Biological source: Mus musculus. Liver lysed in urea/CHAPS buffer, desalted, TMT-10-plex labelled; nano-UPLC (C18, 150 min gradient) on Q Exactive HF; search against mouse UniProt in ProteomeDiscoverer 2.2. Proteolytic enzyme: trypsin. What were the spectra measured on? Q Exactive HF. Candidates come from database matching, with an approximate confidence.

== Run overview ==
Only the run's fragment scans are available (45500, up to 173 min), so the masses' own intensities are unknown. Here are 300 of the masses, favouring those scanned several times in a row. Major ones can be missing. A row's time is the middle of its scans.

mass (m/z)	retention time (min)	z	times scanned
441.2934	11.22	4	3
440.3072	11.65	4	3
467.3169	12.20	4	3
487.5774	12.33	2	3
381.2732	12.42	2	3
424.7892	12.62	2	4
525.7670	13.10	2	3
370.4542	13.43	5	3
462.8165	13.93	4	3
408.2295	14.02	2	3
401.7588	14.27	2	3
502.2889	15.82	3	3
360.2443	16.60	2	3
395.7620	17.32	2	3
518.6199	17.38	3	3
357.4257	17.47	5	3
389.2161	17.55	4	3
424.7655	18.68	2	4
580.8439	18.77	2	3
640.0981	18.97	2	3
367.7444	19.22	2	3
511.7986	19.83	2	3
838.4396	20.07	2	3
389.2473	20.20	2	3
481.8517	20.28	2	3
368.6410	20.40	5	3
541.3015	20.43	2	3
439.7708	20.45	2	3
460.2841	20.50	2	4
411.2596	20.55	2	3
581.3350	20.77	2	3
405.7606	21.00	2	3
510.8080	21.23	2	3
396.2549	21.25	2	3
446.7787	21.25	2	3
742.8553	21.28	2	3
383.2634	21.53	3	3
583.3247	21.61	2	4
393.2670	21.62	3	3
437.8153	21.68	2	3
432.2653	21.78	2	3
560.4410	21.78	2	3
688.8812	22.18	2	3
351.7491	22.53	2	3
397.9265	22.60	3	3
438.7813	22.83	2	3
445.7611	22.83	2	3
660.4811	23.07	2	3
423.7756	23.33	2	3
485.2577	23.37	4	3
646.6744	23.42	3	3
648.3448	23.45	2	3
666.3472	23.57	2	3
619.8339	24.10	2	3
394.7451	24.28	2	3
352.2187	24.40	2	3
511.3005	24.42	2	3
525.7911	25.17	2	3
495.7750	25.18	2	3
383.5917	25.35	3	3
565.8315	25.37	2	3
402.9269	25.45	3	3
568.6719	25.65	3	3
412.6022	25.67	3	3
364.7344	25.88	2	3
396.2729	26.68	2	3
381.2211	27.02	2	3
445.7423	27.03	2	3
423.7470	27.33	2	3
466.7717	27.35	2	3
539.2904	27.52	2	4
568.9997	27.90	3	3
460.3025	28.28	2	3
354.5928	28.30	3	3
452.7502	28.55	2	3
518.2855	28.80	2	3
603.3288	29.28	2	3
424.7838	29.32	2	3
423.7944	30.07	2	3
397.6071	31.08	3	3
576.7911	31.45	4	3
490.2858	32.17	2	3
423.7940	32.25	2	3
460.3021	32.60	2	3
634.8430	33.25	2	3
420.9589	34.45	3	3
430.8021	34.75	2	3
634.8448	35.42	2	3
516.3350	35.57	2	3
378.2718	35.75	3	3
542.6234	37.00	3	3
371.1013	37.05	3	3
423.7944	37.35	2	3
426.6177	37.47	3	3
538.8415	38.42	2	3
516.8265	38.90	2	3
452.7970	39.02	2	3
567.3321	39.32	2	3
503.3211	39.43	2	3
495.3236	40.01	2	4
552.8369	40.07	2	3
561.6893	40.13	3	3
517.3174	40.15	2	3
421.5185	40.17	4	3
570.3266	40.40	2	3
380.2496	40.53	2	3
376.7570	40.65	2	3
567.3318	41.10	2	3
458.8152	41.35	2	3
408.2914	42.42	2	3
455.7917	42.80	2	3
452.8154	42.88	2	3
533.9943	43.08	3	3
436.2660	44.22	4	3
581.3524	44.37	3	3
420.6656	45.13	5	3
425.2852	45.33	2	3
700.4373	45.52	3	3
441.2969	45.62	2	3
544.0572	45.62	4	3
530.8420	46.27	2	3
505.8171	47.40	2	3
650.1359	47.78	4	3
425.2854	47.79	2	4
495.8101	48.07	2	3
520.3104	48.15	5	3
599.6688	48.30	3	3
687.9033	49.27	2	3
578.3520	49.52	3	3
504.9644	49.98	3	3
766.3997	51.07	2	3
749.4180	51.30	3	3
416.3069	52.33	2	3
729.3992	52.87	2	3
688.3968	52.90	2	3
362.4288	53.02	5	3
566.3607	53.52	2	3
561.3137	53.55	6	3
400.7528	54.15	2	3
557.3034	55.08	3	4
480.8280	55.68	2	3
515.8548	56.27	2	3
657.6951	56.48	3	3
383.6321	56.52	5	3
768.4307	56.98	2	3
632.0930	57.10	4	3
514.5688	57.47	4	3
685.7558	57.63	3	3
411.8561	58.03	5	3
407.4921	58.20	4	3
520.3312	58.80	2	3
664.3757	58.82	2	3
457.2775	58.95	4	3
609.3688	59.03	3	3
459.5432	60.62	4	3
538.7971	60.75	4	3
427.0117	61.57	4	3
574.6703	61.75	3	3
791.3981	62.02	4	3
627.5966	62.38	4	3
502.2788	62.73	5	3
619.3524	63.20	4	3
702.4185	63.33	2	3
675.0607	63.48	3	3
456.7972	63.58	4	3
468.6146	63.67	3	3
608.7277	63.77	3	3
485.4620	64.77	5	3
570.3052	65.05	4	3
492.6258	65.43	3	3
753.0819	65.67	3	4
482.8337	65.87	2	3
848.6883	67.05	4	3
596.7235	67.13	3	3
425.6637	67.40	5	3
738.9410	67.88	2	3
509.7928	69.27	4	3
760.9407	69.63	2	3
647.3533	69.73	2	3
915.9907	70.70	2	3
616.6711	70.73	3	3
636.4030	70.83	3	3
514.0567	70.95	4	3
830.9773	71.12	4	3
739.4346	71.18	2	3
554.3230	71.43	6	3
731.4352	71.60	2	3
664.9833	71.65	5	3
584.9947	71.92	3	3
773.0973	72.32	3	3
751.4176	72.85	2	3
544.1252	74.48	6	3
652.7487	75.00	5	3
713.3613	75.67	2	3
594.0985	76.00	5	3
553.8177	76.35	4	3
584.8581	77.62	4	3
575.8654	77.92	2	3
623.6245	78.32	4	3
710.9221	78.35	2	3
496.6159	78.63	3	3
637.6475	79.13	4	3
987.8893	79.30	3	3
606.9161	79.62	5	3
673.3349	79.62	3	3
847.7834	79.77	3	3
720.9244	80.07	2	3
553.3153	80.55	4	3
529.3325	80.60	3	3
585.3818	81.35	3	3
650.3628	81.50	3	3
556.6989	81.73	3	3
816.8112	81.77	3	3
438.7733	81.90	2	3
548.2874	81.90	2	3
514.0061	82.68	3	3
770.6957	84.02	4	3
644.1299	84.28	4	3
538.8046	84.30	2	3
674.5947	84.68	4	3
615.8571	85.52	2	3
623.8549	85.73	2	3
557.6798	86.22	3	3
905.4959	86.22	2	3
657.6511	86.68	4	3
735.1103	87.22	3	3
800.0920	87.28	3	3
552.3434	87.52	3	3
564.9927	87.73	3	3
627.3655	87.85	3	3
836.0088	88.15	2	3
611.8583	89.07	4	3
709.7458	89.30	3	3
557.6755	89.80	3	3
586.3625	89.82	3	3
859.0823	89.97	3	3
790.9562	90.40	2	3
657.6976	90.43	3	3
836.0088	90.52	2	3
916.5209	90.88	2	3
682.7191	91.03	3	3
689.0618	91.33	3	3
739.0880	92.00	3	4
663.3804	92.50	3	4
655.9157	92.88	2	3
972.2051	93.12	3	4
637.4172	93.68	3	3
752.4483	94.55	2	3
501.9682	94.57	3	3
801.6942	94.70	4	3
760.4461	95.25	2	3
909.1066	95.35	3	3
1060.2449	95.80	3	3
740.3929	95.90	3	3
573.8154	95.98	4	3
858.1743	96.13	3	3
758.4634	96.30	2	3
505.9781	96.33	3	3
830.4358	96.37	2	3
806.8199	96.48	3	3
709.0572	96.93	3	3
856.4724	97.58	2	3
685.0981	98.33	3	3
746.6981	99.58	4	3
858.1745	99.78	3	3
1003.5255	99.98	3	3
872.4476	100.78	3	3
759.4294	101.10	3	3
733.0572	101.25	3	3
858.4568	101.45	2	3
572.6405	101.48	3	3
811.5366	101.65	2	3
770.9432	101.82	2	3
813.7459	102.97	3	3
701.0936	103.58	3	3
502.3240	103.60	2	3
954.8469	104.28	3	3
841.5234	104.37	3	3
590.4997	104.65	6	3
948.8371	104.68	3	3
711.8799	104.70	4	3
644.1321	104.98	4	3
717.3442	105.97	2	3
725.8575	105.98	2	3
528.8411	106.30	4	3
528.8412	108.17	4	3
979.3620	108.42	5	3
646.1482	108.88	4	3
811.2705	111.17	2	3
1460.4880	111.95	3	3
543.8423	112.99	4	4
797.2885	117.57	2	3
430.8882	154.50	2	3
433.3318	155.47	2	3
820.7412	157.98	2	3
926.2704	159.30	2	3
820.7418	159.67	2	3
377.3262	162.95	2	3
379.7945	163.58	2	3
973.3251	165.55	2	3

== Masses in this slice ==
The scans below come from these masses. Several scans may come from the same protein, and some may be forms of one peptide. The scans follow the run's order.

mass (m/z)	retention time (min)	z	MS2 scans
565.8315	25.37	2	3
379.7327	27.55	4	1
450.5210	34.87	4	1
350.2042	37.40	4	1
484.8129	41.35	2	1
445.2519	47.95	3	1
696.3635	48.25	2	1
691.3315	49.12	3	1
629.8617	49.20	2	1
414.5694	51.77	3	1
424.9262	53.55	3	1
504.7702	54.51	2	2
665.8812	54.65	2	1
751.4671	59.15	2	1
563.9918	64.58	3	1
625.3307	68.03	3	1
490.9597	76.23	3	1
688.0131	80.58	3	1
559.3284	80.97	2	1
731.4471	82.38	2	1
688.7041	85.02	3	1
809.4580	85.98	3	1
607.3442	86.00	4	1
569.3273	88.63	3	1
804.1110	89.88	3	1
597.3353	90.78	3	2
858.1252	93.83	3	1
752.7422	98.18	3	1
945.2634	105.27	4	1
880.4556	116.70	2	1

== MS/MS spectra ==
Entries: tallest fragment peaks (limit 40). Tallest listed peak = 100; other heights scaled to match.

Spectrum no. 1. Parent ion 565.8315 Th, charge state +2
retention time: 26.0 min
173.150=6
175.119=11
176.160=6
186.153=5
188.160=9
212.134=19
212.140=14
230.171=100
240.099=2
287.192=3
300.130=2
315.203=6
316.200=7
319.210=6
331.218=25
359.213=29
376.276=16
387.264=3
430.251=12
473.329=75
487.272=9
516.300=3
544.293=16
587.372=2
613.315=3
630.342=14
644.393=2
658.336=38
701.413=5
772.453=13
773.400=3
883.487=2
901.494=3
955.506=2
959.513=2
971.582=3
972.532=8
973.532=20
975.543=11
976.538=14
First choice: (+229.16)-EAGGNPK(+229.16)
P(correct): 0.99
Next best: -
From: Talin-1 (Tln1, P26039)
Peak labels: 376.28: y1; 473.33: y2; 587.37: y3; 644.39: y4; 701.41: y5; 772.45: y6; 359.21: b1; 430.25: b2; 487.27: b3; 544.29: b4; 658.34: b5; 331.22: a1; 516.30: a4; 630.34: a5; 300.13: internal AGGN; 230.17: tag ion

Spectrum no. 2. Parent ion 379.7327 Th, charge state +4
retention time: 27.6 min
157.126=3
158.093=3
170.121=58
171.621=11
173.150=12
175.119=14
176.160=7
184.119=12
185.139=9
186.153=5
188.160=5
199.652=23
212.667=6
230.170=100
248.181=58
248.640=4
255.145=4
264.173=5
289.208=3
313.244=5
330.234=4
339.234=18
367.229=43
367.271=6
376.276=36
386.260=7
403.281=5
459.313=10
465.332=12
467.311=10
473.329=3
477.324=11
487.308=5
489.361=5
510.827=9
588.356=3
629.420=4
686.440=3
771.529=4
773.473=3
First choice: no reliable match

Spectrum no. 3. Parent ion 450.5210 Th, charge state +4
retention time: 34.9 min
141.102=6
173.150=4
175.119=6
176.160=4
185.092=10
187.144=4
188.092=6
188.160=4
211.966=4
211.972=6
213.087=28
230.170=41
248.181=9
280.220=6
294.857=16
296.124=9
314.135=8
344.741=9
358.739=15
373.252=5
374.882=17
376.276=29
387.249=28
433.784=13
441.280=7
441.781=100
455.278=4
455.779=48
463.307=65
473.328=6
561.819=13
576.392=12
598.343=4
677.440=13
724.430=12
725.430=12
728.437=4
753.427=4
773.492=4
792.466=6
First choice: (+229.16)-K(+229.16)EGHPDTLSK(+229.16)
P(correct): 0.99
Next best: -
From: Protein S100-A9 (S100a9, P31725)
Peak labels: 376.28: y1; 463.31: y2; 576.39: y3; 677.44: y4; 792.47: y5; 358.74: b2(2+); 773.49: b3; 387.25: b3(2+); 455.78: b4(2+); 561.82: b6(2+); 374.88: b6(3+); 185.09: internal PD-CO; 213.09: internal PD; 296.12: internal PDT-H2O; 314.14: internal PDT; 230.17: tag ion

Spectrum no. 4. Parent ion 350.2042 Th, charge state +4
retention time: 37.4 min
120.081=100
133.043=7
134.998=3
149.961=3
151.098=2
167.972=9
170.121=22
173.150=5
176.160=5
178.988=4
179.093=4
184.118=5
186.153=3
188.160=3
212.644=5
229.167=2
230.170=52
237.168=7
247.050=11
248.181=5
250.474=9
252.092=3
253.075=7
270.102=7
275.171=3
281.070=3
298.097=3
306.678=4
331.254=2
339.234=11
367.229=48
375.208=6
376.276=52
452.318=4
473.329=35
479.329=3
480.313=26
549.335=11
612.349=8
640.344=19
First choice: (+229.16)-HIC(+57.02)HFPK(+229.16) selected as M+1
P(correct): 0.95
Next best: -
From: Dipeptidyl peptidase 4 (Dpp4, P28843)
Peak labels: 376.28: y1; 473.33: y2; 237.17: y2(2+); 367.23: b1; 184.12: b1(2+); 480.31: b2; 640.34: b3; 339.23: a1; 452.32: a2; 612.35: a3; 270.10: internal C(+57.02)H-CO; 298.10: internal C(+57.02)H; 120.08: immonium F; 133.04: immonium C(cam); 230.17: tag ion

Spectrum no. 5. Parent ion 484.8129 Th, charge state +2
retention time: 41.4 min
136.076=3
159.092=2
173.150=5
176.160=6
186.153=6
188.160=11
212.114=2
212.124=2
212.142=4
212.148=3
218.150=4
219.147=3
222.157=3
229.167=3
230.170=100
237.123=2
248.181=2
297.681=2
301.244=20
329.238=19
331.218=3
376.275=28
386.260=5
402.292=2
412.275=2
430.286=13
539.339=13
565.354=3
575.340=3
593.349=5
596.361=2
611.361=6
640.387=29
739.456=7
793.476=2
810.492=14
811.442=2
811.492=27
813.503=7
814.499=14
First choice: no reliable match

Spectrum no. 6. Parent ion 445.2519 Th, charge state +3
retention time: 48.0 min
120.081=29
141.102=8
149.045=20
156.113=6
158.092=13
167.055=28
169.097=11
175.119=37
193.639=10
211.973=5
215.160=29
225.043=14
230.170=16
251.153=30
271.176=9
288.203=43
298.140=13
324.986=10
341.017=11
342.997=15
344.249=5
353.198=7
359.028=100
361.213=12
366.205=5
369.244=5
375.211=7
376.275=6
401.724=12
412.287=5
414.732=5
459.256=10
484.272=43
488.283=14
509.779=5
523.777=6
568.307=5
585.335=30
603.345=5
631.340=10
First choice: (+229.16)-RDFTPAELR
P(correct): 0.99
Next best: -
From: Membrane-associated progesterone receptor component 1 (Pgrmc1, O55022)
Peak labels: 175.12: y1; 288.20: y2; 488.28: y4; 585.34: y5; 193.64: b1(2+); 251.15: b2(2+); 375.21: b4(2+); 459.26: b6(2+); 523.78: b7(2+); 158.09: y1-NH3; 271.18: y2-NH3; 568.31: y5-NH3; 484.27: b2-NH3; 631.34: b3-NH3; 366.21: b4-H2O(2+); 414.73: b5-H2O(2+); 141.10: internal PA-CO; 169.10: internal PA; 298.14: internal PAE; 120.08: immonium F; 230.17: tag ion

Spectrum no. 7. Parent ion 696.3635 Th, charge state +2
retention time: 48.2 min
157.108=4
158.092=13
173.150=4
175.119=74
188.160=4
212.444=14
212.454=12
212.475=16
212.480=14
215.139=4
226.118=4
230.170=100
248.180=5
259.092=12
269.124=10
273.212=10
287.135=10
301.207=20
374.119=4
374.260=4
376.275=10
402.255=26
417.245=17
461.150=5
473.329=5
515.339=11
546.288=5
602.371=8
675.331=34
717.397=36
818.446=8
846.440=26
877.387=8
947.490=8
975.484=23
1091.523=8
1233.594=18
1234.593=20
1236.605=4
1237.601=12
First choice: (+229.16)-ATISDEEIER
P(correct): 0.99
Next best: -
From: Charged multivesicular body protein 2b (Chmp2b, Q8BJF9)
Peak labels: 175.12: y1; 417.25: y3; 546.29: y4; 675.33: y5; 877.39: y7; 1091.52: y9; 301.21: b1; 402.26: b2; 515.34: b3; 602.37: b4; 717.40: b5; 846.44: b6; 975.48: b7; 157.11: y1-H2O; 158.09: y1-NH3; 287.14: y2-NH3; 273.21: a1; 374.26: a2; 818.45: a6; 947.49: a7; 215.14: internal TI; 259.09: internal EE; 374.12: internal DEE; 461.15: internal SDEE; 230.17: tag ion

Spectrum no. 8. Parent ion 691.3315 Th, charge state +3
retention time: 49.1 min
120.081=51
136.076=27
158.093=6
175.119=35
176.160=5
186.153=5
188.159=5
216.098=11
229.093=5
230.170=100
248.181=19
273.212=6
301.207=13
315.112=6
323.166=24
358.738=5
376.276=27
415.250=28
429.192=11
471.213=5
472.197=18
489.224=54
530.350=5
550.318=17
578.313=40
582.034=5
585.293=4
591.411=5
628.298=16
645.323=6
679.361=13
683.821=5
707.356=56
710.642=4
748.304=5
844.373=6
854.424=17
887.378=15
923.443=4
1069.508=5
First choice: (+229.16)-ANYEFSQVSGDRPGC(+57.02)R
P(correct): 0.99
Next best: -
From: ADP-ribosyl cyclase/cyclic ADP-ribose hydrolase 1 (Cd38, P56528)
Peak labels: 175.12: y1; 489.22: y4; 645.32: y5; 323.17: y5(2+); 301.21: b1; 415.25: b2; 578.31: b3; 707.36: b4; 854.42: b5; 1069.51: b7; 158.09: y1-NH3; 471.21: y4-H2O; 472.20: y4-NH3; 628.30: y5-NH3; 887.38: y8-NH3; 923.44: b6-H2O; 273.21: a1; 550.32: a3; 679.36: a4; 216.10: internal SQ; 315.11: internal PGC(+57.02); 120.08: immonium F; 136.08: immonium Y; 230.17: tag ion

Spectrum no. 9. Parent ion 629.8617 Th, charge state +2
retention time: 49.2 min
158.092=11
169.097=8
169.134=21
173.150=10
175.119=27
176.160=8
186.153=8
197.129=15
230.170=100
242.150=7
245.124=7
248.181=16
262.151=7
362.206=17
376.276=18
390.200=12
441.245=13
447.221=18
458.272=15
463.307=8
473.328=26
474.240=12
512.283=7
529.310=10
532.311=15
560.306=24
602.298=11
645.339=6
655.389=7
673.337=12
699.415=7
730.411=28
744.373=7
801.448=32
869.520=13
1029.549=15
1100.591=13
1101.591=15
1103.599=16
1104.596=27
First choice: (+229.16)-C(+57.02)GIAVAPVSR
P(correct): 0.99
Next best: -
From: Dipeptidyl peptidase 4 (Dpp4, P28843)
Peak labels: 175.12: y1; 262.15: y2; 458.27: y4; 529.31: y5; 699.42: y7; 869.52: y9; 390.20: b1; 447.22: b2; 560.31: b3; 730.41: b5; 801.45: b6; 158.09: y1-NH3; 245.12: y2-NH3; 441.25: y4-NH3; 512.28: y5-NH3; 362.21: a1; 532.31: a3; 169.10: internal AP; 169.13: internal PV-CO; 197.13: internal PV; 242.15: internal GIA; 230.17: tag ion

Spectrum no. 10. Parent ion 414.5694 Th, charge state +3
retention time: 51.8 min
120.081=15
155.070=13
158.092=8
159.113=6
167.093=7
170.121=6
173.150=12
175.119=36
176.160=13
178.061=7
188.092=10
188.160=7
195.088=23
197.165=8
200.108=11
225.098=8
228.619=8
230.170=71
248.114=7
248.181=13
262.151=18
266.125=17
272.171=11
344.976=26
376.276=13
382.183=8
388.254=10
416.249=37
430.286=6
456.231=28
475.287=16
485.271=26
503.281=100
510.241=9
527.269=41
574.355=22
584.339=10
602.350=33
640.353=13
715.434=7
First choice: (+229.16)-WSVLAGHSR
P(correct): 0.99
Next best: -
From: Talin-1 (Tln1, P26039)
Peak labels: 175.12: y1; 262.15: y2; 200.11: y3(2+); 456.23: y4; 228.62: y4(2+); 527.27: y5; 640.35: y6; 416.25: b1; 503.28: b2; 602.35: b3; 715.43: b4; 158.09: y1-NH3; 382.18: y3-NH3; 510.24: y5-NH3; 485.27: b2-H2O; 584.34: b3-H2O; 388.25: a1; 475.29: a2; 574.36: a3; 167.09: internal GH-CO; 195.09: internal GH; 225.10: internal HS; 266.13: internal AGH; 230.17: tag ion

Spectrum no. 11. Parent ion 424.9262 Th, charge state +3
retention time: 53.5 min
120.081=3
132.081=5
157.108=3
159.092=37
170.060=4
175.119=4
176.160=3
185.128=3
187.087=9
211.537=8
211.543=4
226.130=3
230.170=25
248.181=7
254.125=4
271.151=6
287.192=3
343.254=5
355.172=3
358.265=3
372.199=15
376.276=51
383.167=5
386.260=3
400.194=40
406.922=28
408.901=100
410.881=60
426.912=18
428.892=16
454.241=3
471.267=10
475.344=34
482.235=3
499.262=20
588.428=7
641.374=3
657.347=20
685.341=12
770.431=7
First choice: RNEVWLVK(+229.16)
P(correct): 0.99
Next best: -
From: Heme-binding protein 1 (Hebp1, Q9R257)
Peak labels: 376.28: y1; 475.34: y2; 588.43: y3; 271.15: b2; 400.19: b3; 499.26: b4; 685.34: b5; 358.27: y1-H2O; 254.13: b2-NH3; 383.17: b3-NH3; 482.24: b4-NH3; 372.20: a3; 471.27: a4; 657.35: a5; 159.09: immonium W; 230.17: tag ion

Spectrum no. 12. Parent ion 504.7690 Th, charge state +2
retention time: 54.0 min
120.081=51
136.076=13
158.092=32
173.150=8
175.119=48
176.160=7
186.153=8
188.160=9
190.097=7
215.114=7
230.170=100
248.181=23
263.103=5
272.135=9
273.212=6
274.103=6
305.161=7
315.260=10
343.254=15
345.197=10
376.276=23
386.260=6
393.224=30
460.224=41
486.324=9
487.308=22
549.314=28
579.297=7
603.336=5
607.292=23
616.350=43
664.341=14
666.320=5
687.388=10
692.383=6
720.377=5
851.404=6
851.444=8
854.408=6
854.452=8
First choice: (+229.16)-DDFLGGR
P(correct): 0.99
Next best: -
From: Eukaryotic translation initiation factor 4H (Eif4h, Q9WUK2)
Peak labels: 175.12: y1; 549.31: y5; 664.34: y6; 345.20: b1; 460.22: b2; 607.29: b3; 720.38: b4; 158.09: y1-NH3; 215.11: y2-NH3; 272.14: y3-NH3; 579.30: a3; 692.38: a4; 263.10: internal DF; 120.08: immonium F; 230.17: tag ion
Likely interfering peptide: (+229.16)-LTGDAFR/2 at m/z 504.79, with 393.22: y3; 616.35: b4; 666.32: y6; 687.39: b5

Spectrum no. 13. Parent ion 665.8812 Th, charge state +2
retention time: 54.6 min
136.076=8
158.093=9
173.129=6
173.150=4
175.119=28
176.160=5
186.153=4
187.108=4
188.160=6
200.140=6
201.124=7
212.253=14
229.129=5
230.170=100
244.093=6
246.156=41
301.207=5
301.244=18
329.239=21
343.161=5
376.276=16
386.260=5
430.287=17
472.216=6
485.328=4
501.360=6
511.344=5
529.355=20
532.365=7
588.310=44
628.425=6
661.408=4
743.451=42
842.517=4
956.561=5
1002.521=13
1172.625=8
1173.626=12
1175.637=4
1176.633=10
First choice: (+229.16)-VTVVDVNEAR
P(correct): 0.99
Next best: -
From: UDP-glucose 6-dehydrogenase (Ugdh, O70475)
Peak labels: 175.12: y1; 246.16: y2; 588.31: y5; 1002.52: y9; 329.24: b1; 430.29: b2; 529.36: b3; 628.43: b4; 743.45: b5; 842.52: b6; 956.56: b7; 158.09: y1-NH3; 229.13: y2-NH3; 472.22: y4-NH3; 511.34: b3-H2O; 301.24: a1; 501.36: a3; 173.13: internal TV-CO; 201.12: internal TV; 244.09: internal NE; 343.16: internal VNE; 230.17: tag ion

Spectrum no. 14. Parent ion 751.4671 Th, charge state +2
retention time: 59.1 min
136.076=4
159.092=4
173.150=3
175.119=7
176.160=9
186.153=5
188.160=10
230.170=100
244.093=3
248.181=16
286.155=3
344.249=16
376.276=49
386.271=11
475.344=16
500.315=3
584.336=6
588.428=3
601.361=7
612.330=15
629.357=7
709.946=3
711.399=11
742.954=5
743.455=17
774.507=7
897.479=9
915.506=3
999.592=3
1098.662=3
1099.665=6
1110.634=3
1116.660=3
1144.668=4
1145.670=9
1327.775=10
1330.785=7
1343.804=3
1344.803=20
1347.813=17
Against scan 11, this peptide measures about 229.16 Da heavier. Shared peaks include scan 11's y1, y2 and y3. Shifted by that mass: that scan's b2 to 500.32, b3 to 629.36.
First choice: (+229.16)-RNEVWLVK(+229.16)
P(correct): 0.99
Next best: -
From: Heme-binding protein 1 (Hebp1, Q9R257)
Peak labels: 376.28: y1; 475.34: y2; 588.43: y3; 774.51: y4; 1116.66: y7; 386.27: b1; 500.32: b2; 629.36: b3; 612.33: b3-NH3; 711.40: b4-NH3; 897.48: b5-NH3; 601.36: a3; 742.95: p-NH3(2+); 159.09: immonium W; 230.17: tag ion

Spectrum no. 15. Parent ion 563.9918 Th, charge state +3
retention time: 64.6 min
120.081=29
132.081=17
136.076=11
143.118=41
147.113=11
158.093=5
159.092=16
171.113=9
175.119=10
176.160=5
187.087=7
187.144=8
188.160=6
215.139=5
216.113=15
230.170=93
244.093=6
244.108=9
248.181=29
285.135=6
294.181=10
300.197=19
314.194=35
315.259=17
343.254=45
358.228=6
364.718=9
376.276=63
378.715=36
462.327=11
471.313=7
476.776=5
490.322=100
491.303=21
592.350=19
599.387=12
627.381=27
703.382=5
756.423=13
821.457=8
First choice: (+229.16)-IFHELTQTDK(+229.16)
P(correct): 0.99
Next best: -
From: C-1-tetrahydrofolate synthase, cytoplasmic (Mthfd1, Q922D8)
Peak labels: 376.28: y1; 491.30: y2; 592.35: y3; 821.46: y5; 343.25: b1; 490.32: b2; 627.38: b3; 314.19: b3(2+); 756.42: b4; 378.72: b4(2+); 703.38: y4-NH3; 476.78: b6-H2O(2+); 315.26: a1; 462.33: a2; 599.39: a3; 187.14: internal LT-CO; 215.14: internal LT; 285.14: internal FH; 120.08: immonium F; 230.17: tag ion

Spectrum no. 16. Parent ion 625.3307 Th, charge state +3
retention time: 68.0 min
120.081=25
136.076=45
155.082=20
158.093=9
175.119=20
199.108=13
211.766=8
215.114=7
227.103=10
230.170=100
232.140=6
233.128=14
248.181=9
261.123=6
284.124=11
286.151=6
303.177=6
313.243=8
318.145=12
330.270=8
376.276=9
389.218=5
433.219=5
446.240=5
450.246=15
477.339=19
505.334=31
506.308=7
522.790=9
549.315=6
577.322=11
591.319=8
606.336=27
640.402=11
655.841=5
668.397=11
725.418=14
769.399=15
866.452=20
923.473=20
First choice: (+229.16)-KFYGPEGPYGVFAGR
P(correct): 0.80
Next best: K(+229.16)FYGPEGPYGVFAGR 0.20
These differ only in where the modification sits.
From: Membrane-associated progesterone receptor component 1 (Pgrmc1, O55022)
Peak labels (best match): 175.12: y1; 232.14: y2; 303.18: y3; 450.25: y4; 549.32: y5; 606.34: y6; 769.40: y7; 866.45: y8; 923.47: y9; 505.33: b2; 668.40: b3; 725.42: b4; 158.09: y1-NH3; 215.11: y2-NH3; 286.15: y3-NH3; 433.22: y4-NH3; 330.27: a1; 477.34: a2; 640.40: a3; 155.08: internal GP; 199.11: internal PE-CO; 227.10: internal PE; 233.13: internal PY-CO; 261.12: internal PY; 284.12: internal GPE; 318.15: internal YGP; 120.08: immonium F; 136.08: immonium Y; 230.17: tag ion

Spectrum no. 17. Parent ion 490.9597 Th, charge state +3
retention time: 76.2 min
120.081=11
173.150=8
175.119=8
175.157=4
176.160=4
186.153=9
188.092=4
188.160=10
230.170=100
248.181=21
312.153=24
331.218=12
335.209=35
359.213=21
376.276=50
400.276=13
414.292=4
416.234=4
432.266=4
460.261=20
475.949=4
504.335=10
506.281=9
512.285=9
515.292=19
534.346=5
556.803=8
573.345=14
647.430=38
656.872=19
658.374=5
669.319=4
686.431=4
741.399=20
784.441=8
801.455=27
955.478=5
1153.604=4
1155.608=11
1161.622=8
First choice: unassigned

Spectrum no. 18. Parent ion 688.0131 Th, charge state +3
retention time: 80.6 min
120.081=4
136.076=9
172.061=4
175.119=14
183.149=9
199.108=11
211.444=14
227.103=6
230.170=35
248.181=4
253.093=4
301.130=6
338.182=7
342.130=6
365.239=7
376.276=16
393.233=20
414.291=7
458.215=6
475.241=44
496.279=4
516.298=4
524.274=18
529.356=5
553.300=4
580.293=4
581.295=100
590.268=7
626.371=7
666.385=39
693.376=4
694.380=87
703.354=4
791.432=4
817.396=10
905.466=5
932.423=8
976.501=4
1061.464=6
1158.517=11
First choice: (+229.16)-YMGLPIPEDNLDHYR
P(correct): 0.99
Next best: -
From: Dipeptidyl peptidase 4 (Dpp4, P28843)
Peak labels: 175.12: y1; 338.18: y2; 475.24: y3; 590.27: y4; 703.35: y5; 817.40: y6; 932.42: y7; 1061.46: y8; 1158.52: y9; 393.23: b1; 524.27: b2; 581.30: b3; 694.38: b4; 791.43: b5; 458.22: y3-NH3; 365.24: a1; 496.28: a2; 553.30: a3; 666.39: a4; 199.11: internal PE-CO; 227.10: internal PE; 253.09: internal DH; 301.13: internal HY; 342.13: internal PED; 136.08: immonium Y; 230.17: tag ion

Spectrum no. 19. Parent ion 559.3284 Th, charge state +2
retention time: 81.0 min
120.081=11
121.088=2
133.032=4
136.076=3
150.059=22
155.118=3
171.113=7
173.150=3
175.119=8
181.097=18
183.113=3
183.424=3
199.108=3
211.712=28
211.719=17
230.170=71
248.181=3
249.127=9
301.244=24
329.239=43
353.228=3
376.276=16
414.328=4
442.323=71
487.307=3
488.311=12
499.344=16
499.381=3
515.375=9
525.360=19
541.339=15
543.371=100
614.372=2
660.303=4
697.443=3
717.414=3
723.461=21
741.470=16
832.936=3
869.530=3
First choice: (+229.16)-VLTPTQVM
P(correct): 0.99
Next best: -
From: Phosphatidylethanolamine-binding protein 1 (Pebp1, P70296)
Peak labels: 150.06: y1; 249.13: y2; 329.24: b1; 442.32: b2; 543.37: b3; 741.47: b5; 869.53: b6; 525.36: b3-H2O; 723.46: b5-H2O; 301.24: a1; 414.33: a2; 515.38: a3; 171.11: internal TP-CO; 181.10: internal TP-H2O; 199.11: internal TP; 230.17: tag ion

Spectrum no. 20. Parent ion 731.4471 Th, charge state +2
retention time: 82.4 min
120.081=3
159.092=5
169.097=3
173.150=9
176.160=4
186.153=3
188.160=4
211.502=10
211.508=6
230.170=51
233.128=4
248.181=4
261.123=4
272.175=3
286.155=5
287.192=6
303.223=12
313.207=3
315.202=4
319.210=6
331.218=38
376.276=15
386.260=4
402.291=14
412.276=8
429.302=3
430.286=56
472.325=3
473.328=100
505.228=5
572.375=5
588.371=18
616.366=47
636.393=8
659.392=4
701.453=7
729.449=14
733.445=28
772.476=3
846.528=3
First choice: (+229.16)-TVWIPYPK(+229.16)
P(correct): 0.99
Next best: -
From: Dipeptidyl peptidase 4 (Dpp4, P28843)
Peak labels: 376.28: y1; 473.33: y2; 636.39: y3; 733.45: y4; 846.53: y5; 331.22: b1; 430.29: b2; 616.37: b3; 729.45: b4; 412.28: b2-H2O; 303.22: a1; 402.29: a2; 588.37: a3; 701.45: a4; 233.13: internal PY-CO; 261.12: internal PY; 286.16: internal VW; 159.09: immonium W; 230.17: tag ion

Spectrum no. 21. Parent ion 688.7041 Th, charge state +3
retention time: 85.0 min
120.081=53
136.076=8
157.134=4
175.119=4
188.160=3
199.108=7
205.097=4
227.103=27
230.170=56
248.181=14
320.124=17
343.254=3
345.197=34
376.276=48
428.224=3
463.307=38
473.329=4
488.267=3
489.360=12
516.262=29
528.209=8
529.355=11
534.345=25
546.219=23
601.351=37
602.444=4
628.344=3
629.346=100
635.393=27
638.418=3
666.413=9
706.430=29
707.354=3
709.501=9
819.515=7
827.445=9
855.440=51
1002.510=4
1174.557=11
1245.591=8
First choice: (+229.16)-N(+0.98)GNLPEFGDAIATASK(+229.16)
P(correct): 0.98
Next best: -
From: Talin-1 (Tln1, P26039)
Peak labels: 376.28: y1; 463.31: y2; 534.35: y3; 635.39: y4; 706.43: y5; 819.52: y6; 345.20: b1; 516.26: b3; 629.35: b4; 855.44: b6; 1002.51: b7; 1174.56: b9; 1245.59: b10; 488.27: a3; 601.35: a4; 827.45: a6; 199.11: internal PE-CO; 205.10: internal FG; 227.10: internal PE; 320.12: internal FGD; 546.22: internal PEFGD; 120.08: immonium F; 230.17: tag ion

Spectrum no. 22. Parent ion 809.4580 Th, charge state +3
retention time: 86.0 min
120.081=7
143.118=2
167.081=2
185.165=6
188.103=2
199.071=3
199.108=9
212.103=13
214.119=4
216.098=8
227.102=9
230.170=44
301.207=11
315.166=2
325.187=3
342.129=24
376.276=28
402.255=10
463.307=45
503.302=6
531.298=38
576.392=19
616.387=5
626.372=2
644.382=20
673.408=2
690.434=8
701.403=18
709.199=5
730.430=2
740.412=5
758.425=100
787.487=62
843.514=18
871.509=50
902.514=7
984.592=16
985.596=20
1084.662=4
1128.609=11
First choice: (+229.16)-ATEIGGILVNTPEDPNLSK(+229.16)
P(correct): 0.99
Next best: -
From: Bifunctional epoxide hydrolase 2 (Ephx2, P34914)
Peak labels: 376.28: y1; 463.31: y2; 576.39: y3; 690.43: y4; 787.49: y5; 902.51: y6; 1128.61: y8; 301.21: b1; 402.26: b2; 531.30: b3; 644.38: b4; 701.40: b5; 758.43: b6; 871.51: b7; 984.59: b8; 673.41: y4-NH3; 626.37: b4-H2O; 740.41: b6-H2O; 503.30: a3; 616.39: a4; 730.43: a6; 843.51: a7; 188.10: internal NT-CO; 199.11: internal TP; 212.10: internal PN; 214.12: internal VN; 216.10: internal NT; 227.10: internal PE; 315.17: internal VNT; 325.19: internal PNL; 342.13: internal PED; 230.17: tag ion

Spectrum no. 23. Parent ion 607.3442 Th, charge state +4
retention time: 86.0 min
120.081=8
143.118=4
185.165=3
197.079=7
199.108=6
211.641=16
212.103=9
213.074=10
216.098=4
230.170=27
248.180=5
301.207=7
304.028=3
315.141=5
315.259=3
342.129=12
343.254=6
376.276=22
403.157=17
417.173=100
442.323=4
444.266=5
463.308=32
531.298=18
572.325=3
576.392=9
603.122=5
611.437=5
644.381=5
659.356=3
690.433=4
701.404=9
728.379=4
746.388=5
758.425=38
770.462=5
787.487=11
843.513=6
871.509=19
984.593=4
Same neutral mass as scan 22, in a different charge state and at about the same time. Recurring here: scan 22's b6, b7, b8, y1, y2, y3, y4 and y5.
First choice: (+229.16)-ATEIGGILVNTPEDPNLSK(+229.16)
P(correct): 0.99
Next best: -
From: Bifunctional epoxide hydrolase 2 (Ephx2, P34914)
Peak labels: 376.28: y1; 463.31: y2; 576.39: y3; 690.43: y4; 787.49: y5; 301.21: b1; 531.30: b3; 644.38: b4; 701.40: b5; 758.43: b6; 871.51: b7; 984.59: b8; 770.46: y5-NH3; 843.51: a7; 342.13: internal PED; 230.17: tag ion

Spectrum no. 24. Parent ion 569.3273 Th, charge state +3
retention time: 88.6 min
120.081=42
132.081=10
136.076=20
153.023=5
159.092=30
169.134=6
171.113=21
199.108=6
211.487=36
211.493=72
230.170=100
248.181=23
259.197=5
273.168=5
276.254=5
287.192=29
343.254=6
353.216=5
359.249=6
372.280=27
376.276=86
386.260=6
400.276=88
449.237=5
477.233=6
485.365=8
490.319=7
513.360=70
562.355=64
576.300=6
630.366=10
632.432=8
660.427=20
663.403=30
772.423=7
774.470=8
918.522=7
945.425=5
First choice: (+229.16)-GIIFNN(+0.98)GPTWK(+229.16)
P(correct): 0.90
Next best: -
From: Cytochrome P450 2E1 (Cyp2e1, Q05421)
Peak labels: 376.28: y1; 562.36: y2; 663.40: y3; 287.19: b1; 400.28: b2; 513.36: b3; 660.43: b4; 774.47: b5; 359.25: y1-NH3; 273.17: y2-NH3(2+); 259.20: a1; 372.28: a2; 485.37: a3; 632.43: a4; 171.11: internal PT-CO; 199.11: internal PT; 120.08: immonium F; 159.09: immonium W; 230.17: tag ion

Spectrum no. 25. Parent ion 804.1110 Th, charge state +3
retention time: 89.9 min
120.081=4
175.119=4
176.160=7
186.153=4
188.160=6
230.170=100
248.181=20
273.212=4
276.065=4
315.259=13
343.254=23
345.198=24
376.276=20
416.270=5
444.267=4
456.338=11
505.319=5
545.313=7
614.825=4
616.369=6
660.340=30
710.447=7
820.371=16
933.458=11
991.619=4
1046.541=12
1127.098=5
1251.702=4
First choice: (+229.16)-DVTDC(+57.02)LLIEMEK(+229.16)EK(+229.16)
P(correct): 0.99
Next best: -
From: Cytochrome P450 2E1 (Cyp2e1, Q05421)
Peak labels: 376.28: y1; 505.32: y2; 991.62: y4; 1251.70: y6; 345.20: b1; 444.27: b2; 545.31: b3; 660.34: b4; 820.37: b5; 933.46: b6; 1046.54: b7; 416.27: a2; 230.17: tag ion

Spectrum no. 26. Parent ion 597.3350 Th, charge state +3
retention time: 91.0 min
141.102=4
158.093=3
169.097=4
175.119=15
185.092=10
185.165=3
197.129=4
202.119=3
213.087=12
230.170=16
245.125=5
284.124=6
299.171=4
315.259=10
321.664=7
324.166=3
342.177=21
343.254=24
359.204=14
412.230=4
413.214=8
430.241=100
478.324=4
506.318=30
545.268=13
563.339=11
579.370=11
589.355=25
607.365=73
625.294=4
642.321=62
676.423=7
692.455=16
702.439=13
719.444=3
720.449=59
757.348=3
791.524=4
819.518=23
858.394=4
First choice: (+229.16)-LYTLVLTDPDAPSR
P(correct): 0.99
Next best: -
From: Phosphatidylethanolamine-binding protein 1 (Pebp1, P70296)
Peak labels: 175.12: y1; 359.20: y3; 430.24: y4; 545.27: y5; 642.32: y6; 321.66: y6(2+); 757.35: y7; 858.39: y8; 343.25: b1; 506.32: b2; 607.37: b3; 720.45: b4; 819.52: b5; 158.09: y1-NH3; 245.13: y2-NH3; 342.18: y3-NH3; 412.23: y4-H2O; 413.21: y4-NH3; 625.29: y6-NH3; 589.36: b3-H2O; 702.44: b4-H2O; 315.26: a1; 478.32: a2; 579.37: a3; 692.46: a4; 791.52: a5; 141.10: internal AP-CO; 169.10: internal AP; 185.09: internal PS; 213.09: internal DP; 284.12: internal PDA; 230.17: tag ion

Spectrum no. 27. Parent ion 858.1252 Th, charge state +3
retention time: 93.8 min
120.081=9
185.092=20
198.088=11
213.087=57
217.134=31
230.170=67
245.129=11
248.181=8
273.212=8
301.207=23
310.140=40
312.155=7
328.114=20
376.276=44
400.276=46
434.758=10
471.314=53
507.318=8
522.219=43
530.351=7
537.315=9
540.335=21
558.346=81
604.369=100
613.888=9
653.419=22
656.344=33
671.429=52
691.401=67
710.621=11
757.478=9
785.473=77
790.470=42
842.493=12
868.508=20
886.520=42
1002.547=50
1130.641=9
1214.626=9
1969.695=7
First choice: (+229.16)-AVASLNTPFMPPDPDVSPMK(+229.16)
P(correct): 0.99
Next best: -
From: Bifunctional epoxide hydrolase 2 (Ephx2, P34914)
Peak labels: 376.28: y1; 507.32: y2; 604.37: y3; 691.40: y4; 790.47: y5; 1002.55: y7; 1214.63: y9; 656.34: y10(2+); 301.21: b1; 400.28: b2; 471.31: b3; 558.35: b4; 671.43: b5; 785.47: b6; 886.52: b7; 1130.64: b9; 540.34: b4-H2O; 653.42: b5-H2O; 868.51: b7-H2O; 273.21: a1; 530.35: a4; 757.48: a6; 185.09: internal SP; 213.09: internal PD; 217.13: internal PF-CO; 245.13: internal PF; 310.14: internal PPD; 312.16: internal PDV; 328.11: internal DPD; 522.22: internal PPDPD; 120.08: immonium F; 230.17: tag ion

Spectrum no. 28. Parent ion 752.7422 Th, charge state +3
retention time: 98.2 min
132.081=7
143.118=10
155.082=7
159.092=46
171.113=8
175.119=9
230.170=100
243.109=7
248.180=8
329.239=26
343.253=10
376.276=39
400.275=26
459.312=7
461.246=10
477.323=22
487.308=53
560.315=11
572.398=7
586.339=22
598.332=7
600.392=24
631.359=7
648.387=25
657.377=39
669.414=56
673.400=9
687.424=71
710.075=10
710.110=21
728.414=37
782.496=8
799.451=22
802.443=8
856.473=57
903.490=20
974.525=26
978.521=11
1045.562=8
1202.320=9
First choice: (+229.16)-LNEAAAGLNQAATELVQASR
P(correct): 0.99
Next best: -
From: Talin-1 (Tln1, P26039)
Peak labels: 175.12: y1; 461.25: y4; 560.32: y5; 673.40: y6; 802.44: y7; 903.49: y8; 974.53: y9; 1045.56: y10; 343.25: b1; 586.34: b3; 657.38: b4; 728.41: b5; 799.45: b6; 856.47: b7; 230.17: tag ion

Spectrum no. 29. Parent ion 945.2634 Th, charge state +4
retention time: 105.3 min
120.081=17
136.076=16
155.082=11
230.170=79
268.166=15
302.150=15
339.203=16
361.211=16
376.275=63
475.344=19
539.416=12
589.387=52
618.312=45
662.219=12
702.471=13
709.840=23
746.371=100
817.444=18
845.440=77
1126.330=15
First choice: (+229.16)-MQEQVPGFTPGLAILQVGDRDDSNLYINVK(+229.16) selected as M+2
P(correct): 0.85
Next best: -
From: C-1-tetrahydrofolate synthase, cytoplasmic (Mthfd1, Q922D8)
Peak labels: 376.28: y1; 475.34: y2; 589.39: y3; 702.47: y4; 361.21: b1; 618.31: b3; 746.37: b4; 845.44: b5; 817.44: a5; 155.08: internal PG; 268.17: internal PGL; 302.15: internal PGF; 339.20: internal PGLA; 120.08: immonium F; 136.08: immonium Y; 230.17: tag ion

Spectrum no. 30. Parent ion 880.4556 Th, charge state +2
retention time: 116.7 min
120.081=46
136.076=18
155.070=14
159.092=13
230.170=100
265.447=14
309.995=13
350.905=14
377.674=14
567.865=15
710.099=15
First choice: no confident match

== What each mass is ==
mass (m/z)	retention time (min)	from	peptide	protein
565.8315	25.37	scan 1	(+229.16)-EAGGNPK(+229.16)	Tln1
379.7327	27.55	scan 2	unknown	-
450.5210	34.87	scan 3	(+229.16)-K(+229.16)EGHPDTLSK(+229.16)	S100a9
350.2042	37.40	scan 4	(+229.16)-HIC(+57.02)HFPK(+229.16) selected as M+1	Dpp4
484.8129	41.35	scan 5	unknown	-
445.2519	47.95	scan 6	(+229.16)-RDFTPAELR	Pgrmc1
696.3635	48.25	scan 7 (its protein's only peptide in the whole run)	(+229.16)-ATISDEEIER	Chmp2b (rests on one peptide)
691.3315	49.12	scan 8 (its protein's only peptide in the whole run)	(+229.16)-ANYEFSQVSGDRPGC(+57.02)R	Cd38 (rests on one peptide)
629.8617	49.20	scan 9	(+229.16)-C(+57.02)GIAVAPVSR	Dpp4
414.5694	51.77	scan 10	(+229.16)-WSVLAGHSR	Tln1
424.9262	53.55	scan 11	RNEVWLVK(+229.16)	Hebp1
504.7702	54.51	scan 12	(+229.16)-DDFLGGR	Eif4h
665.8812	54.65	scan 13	(+229.16)-VTVVDVNEAR	Ugdh
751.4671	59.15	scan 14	(+229.16)-RNEVWLVK(+229.16)	Hebp1
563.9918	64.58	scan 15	(+229.16)-IFHELTQTDK(+229.16)	Mthfd1
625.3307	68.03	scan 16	(+229.16)-KFYGPEGPYGVFAGR (site uncertain)	Pgrmc1
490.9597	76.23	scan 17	unknown	-
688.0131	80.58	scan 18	(+229.16)-YMGLPIPEDNLDHYR	Dpp4
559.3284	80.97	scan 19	(+229.16)-VLTPTQVM	Pebp1
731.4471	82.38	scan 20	(+229.16)-TVWIPYPK(+229.16)	Dpp4
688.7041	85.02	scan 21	(+229.16)-N(+0.98)GNLPEFGDAIATASK(+229.16)	Tln1
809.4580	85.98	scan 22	(+229.16)-ATEIGGILVNTPEDPNLSK(+229.16)	Ephx2
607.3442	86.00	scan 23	(+229.16)-ATEIGGILVNTPEDPNLSK(+229.16)	Ephx2
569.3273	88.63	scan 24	(+229.16)-GIIFNN(+0.98)GPTWK(+229.16)	Cyp2e1
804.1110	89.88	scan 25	(+229.16)-DVTDC(+57.02)LLIEMEK(+229.16)EK(+229.16)	Cyp2e1
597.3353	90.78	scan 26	(+229.16)-LYTLVLTDPDAPSR	Pebp1
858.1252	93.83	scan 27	(+229.16)-AVASLNTPFMPPDPDVSPMK(+229.16)	Ephx2
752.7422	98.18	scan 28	(+229.16)-LNEAAAGLNQAATELVQASR	Tln1
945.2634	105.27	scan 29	(+229.16)-MQEQVPGFTPGLAILQVGDRDDSNLYINVK(+229.16) selected as M+2	Mthfd1
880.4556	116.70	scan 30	unknown	-

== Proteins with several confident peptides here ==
- Scans 1, 10, 21 and 28: 4 peptides of Talin-1 (Tln1, P26039). These scans cover residues 1242-1261, 1416-1431, 1630-1638 and 1781-1787 of its 2541 residues.
- Scans 4, 9, 18 and 20: 4 peptides of Dipeptidyl peptidase 4 (Dpp4, P28843). These scans cover residues 245-252, 377-383, 643-652 and 664-678 of its 760 residues.
- Scans 6 and 16: 2 peptides of Membrane-associated progesterone receptor component 1 (Pgrmc1, O55022). These scans cover residues 71-79 and 105-119 of its 195 residues.
- Scans 15 and 29: 2 peptides of C-1-tetrahydrofolate synthase, cytoplasmic (Mthfd1, Q922D8). These scans cover residues 27-56 and 464-473 of its 935 residues.
- Scans 19 and 26: 2 peptides of Phosphatidylethanolamine-binding protein 1 (Pebp1, P70296). These scans cover residues 40-47 and 63-76 of its 187 residues.
- Scans 22, 23 and 27: 2 peptides of Bifunctional epoxide hydrolase 2 (Ephx2, P34914). These scans cover residues 352-371 and 421-439 of its 554 residues.
- Scans 24 and 25: 2 peptides of Cytochrome P450 2E1 (Cyp2e1, Q05421). These scans cover residues 113-123 and 264-277 of its 493 residues.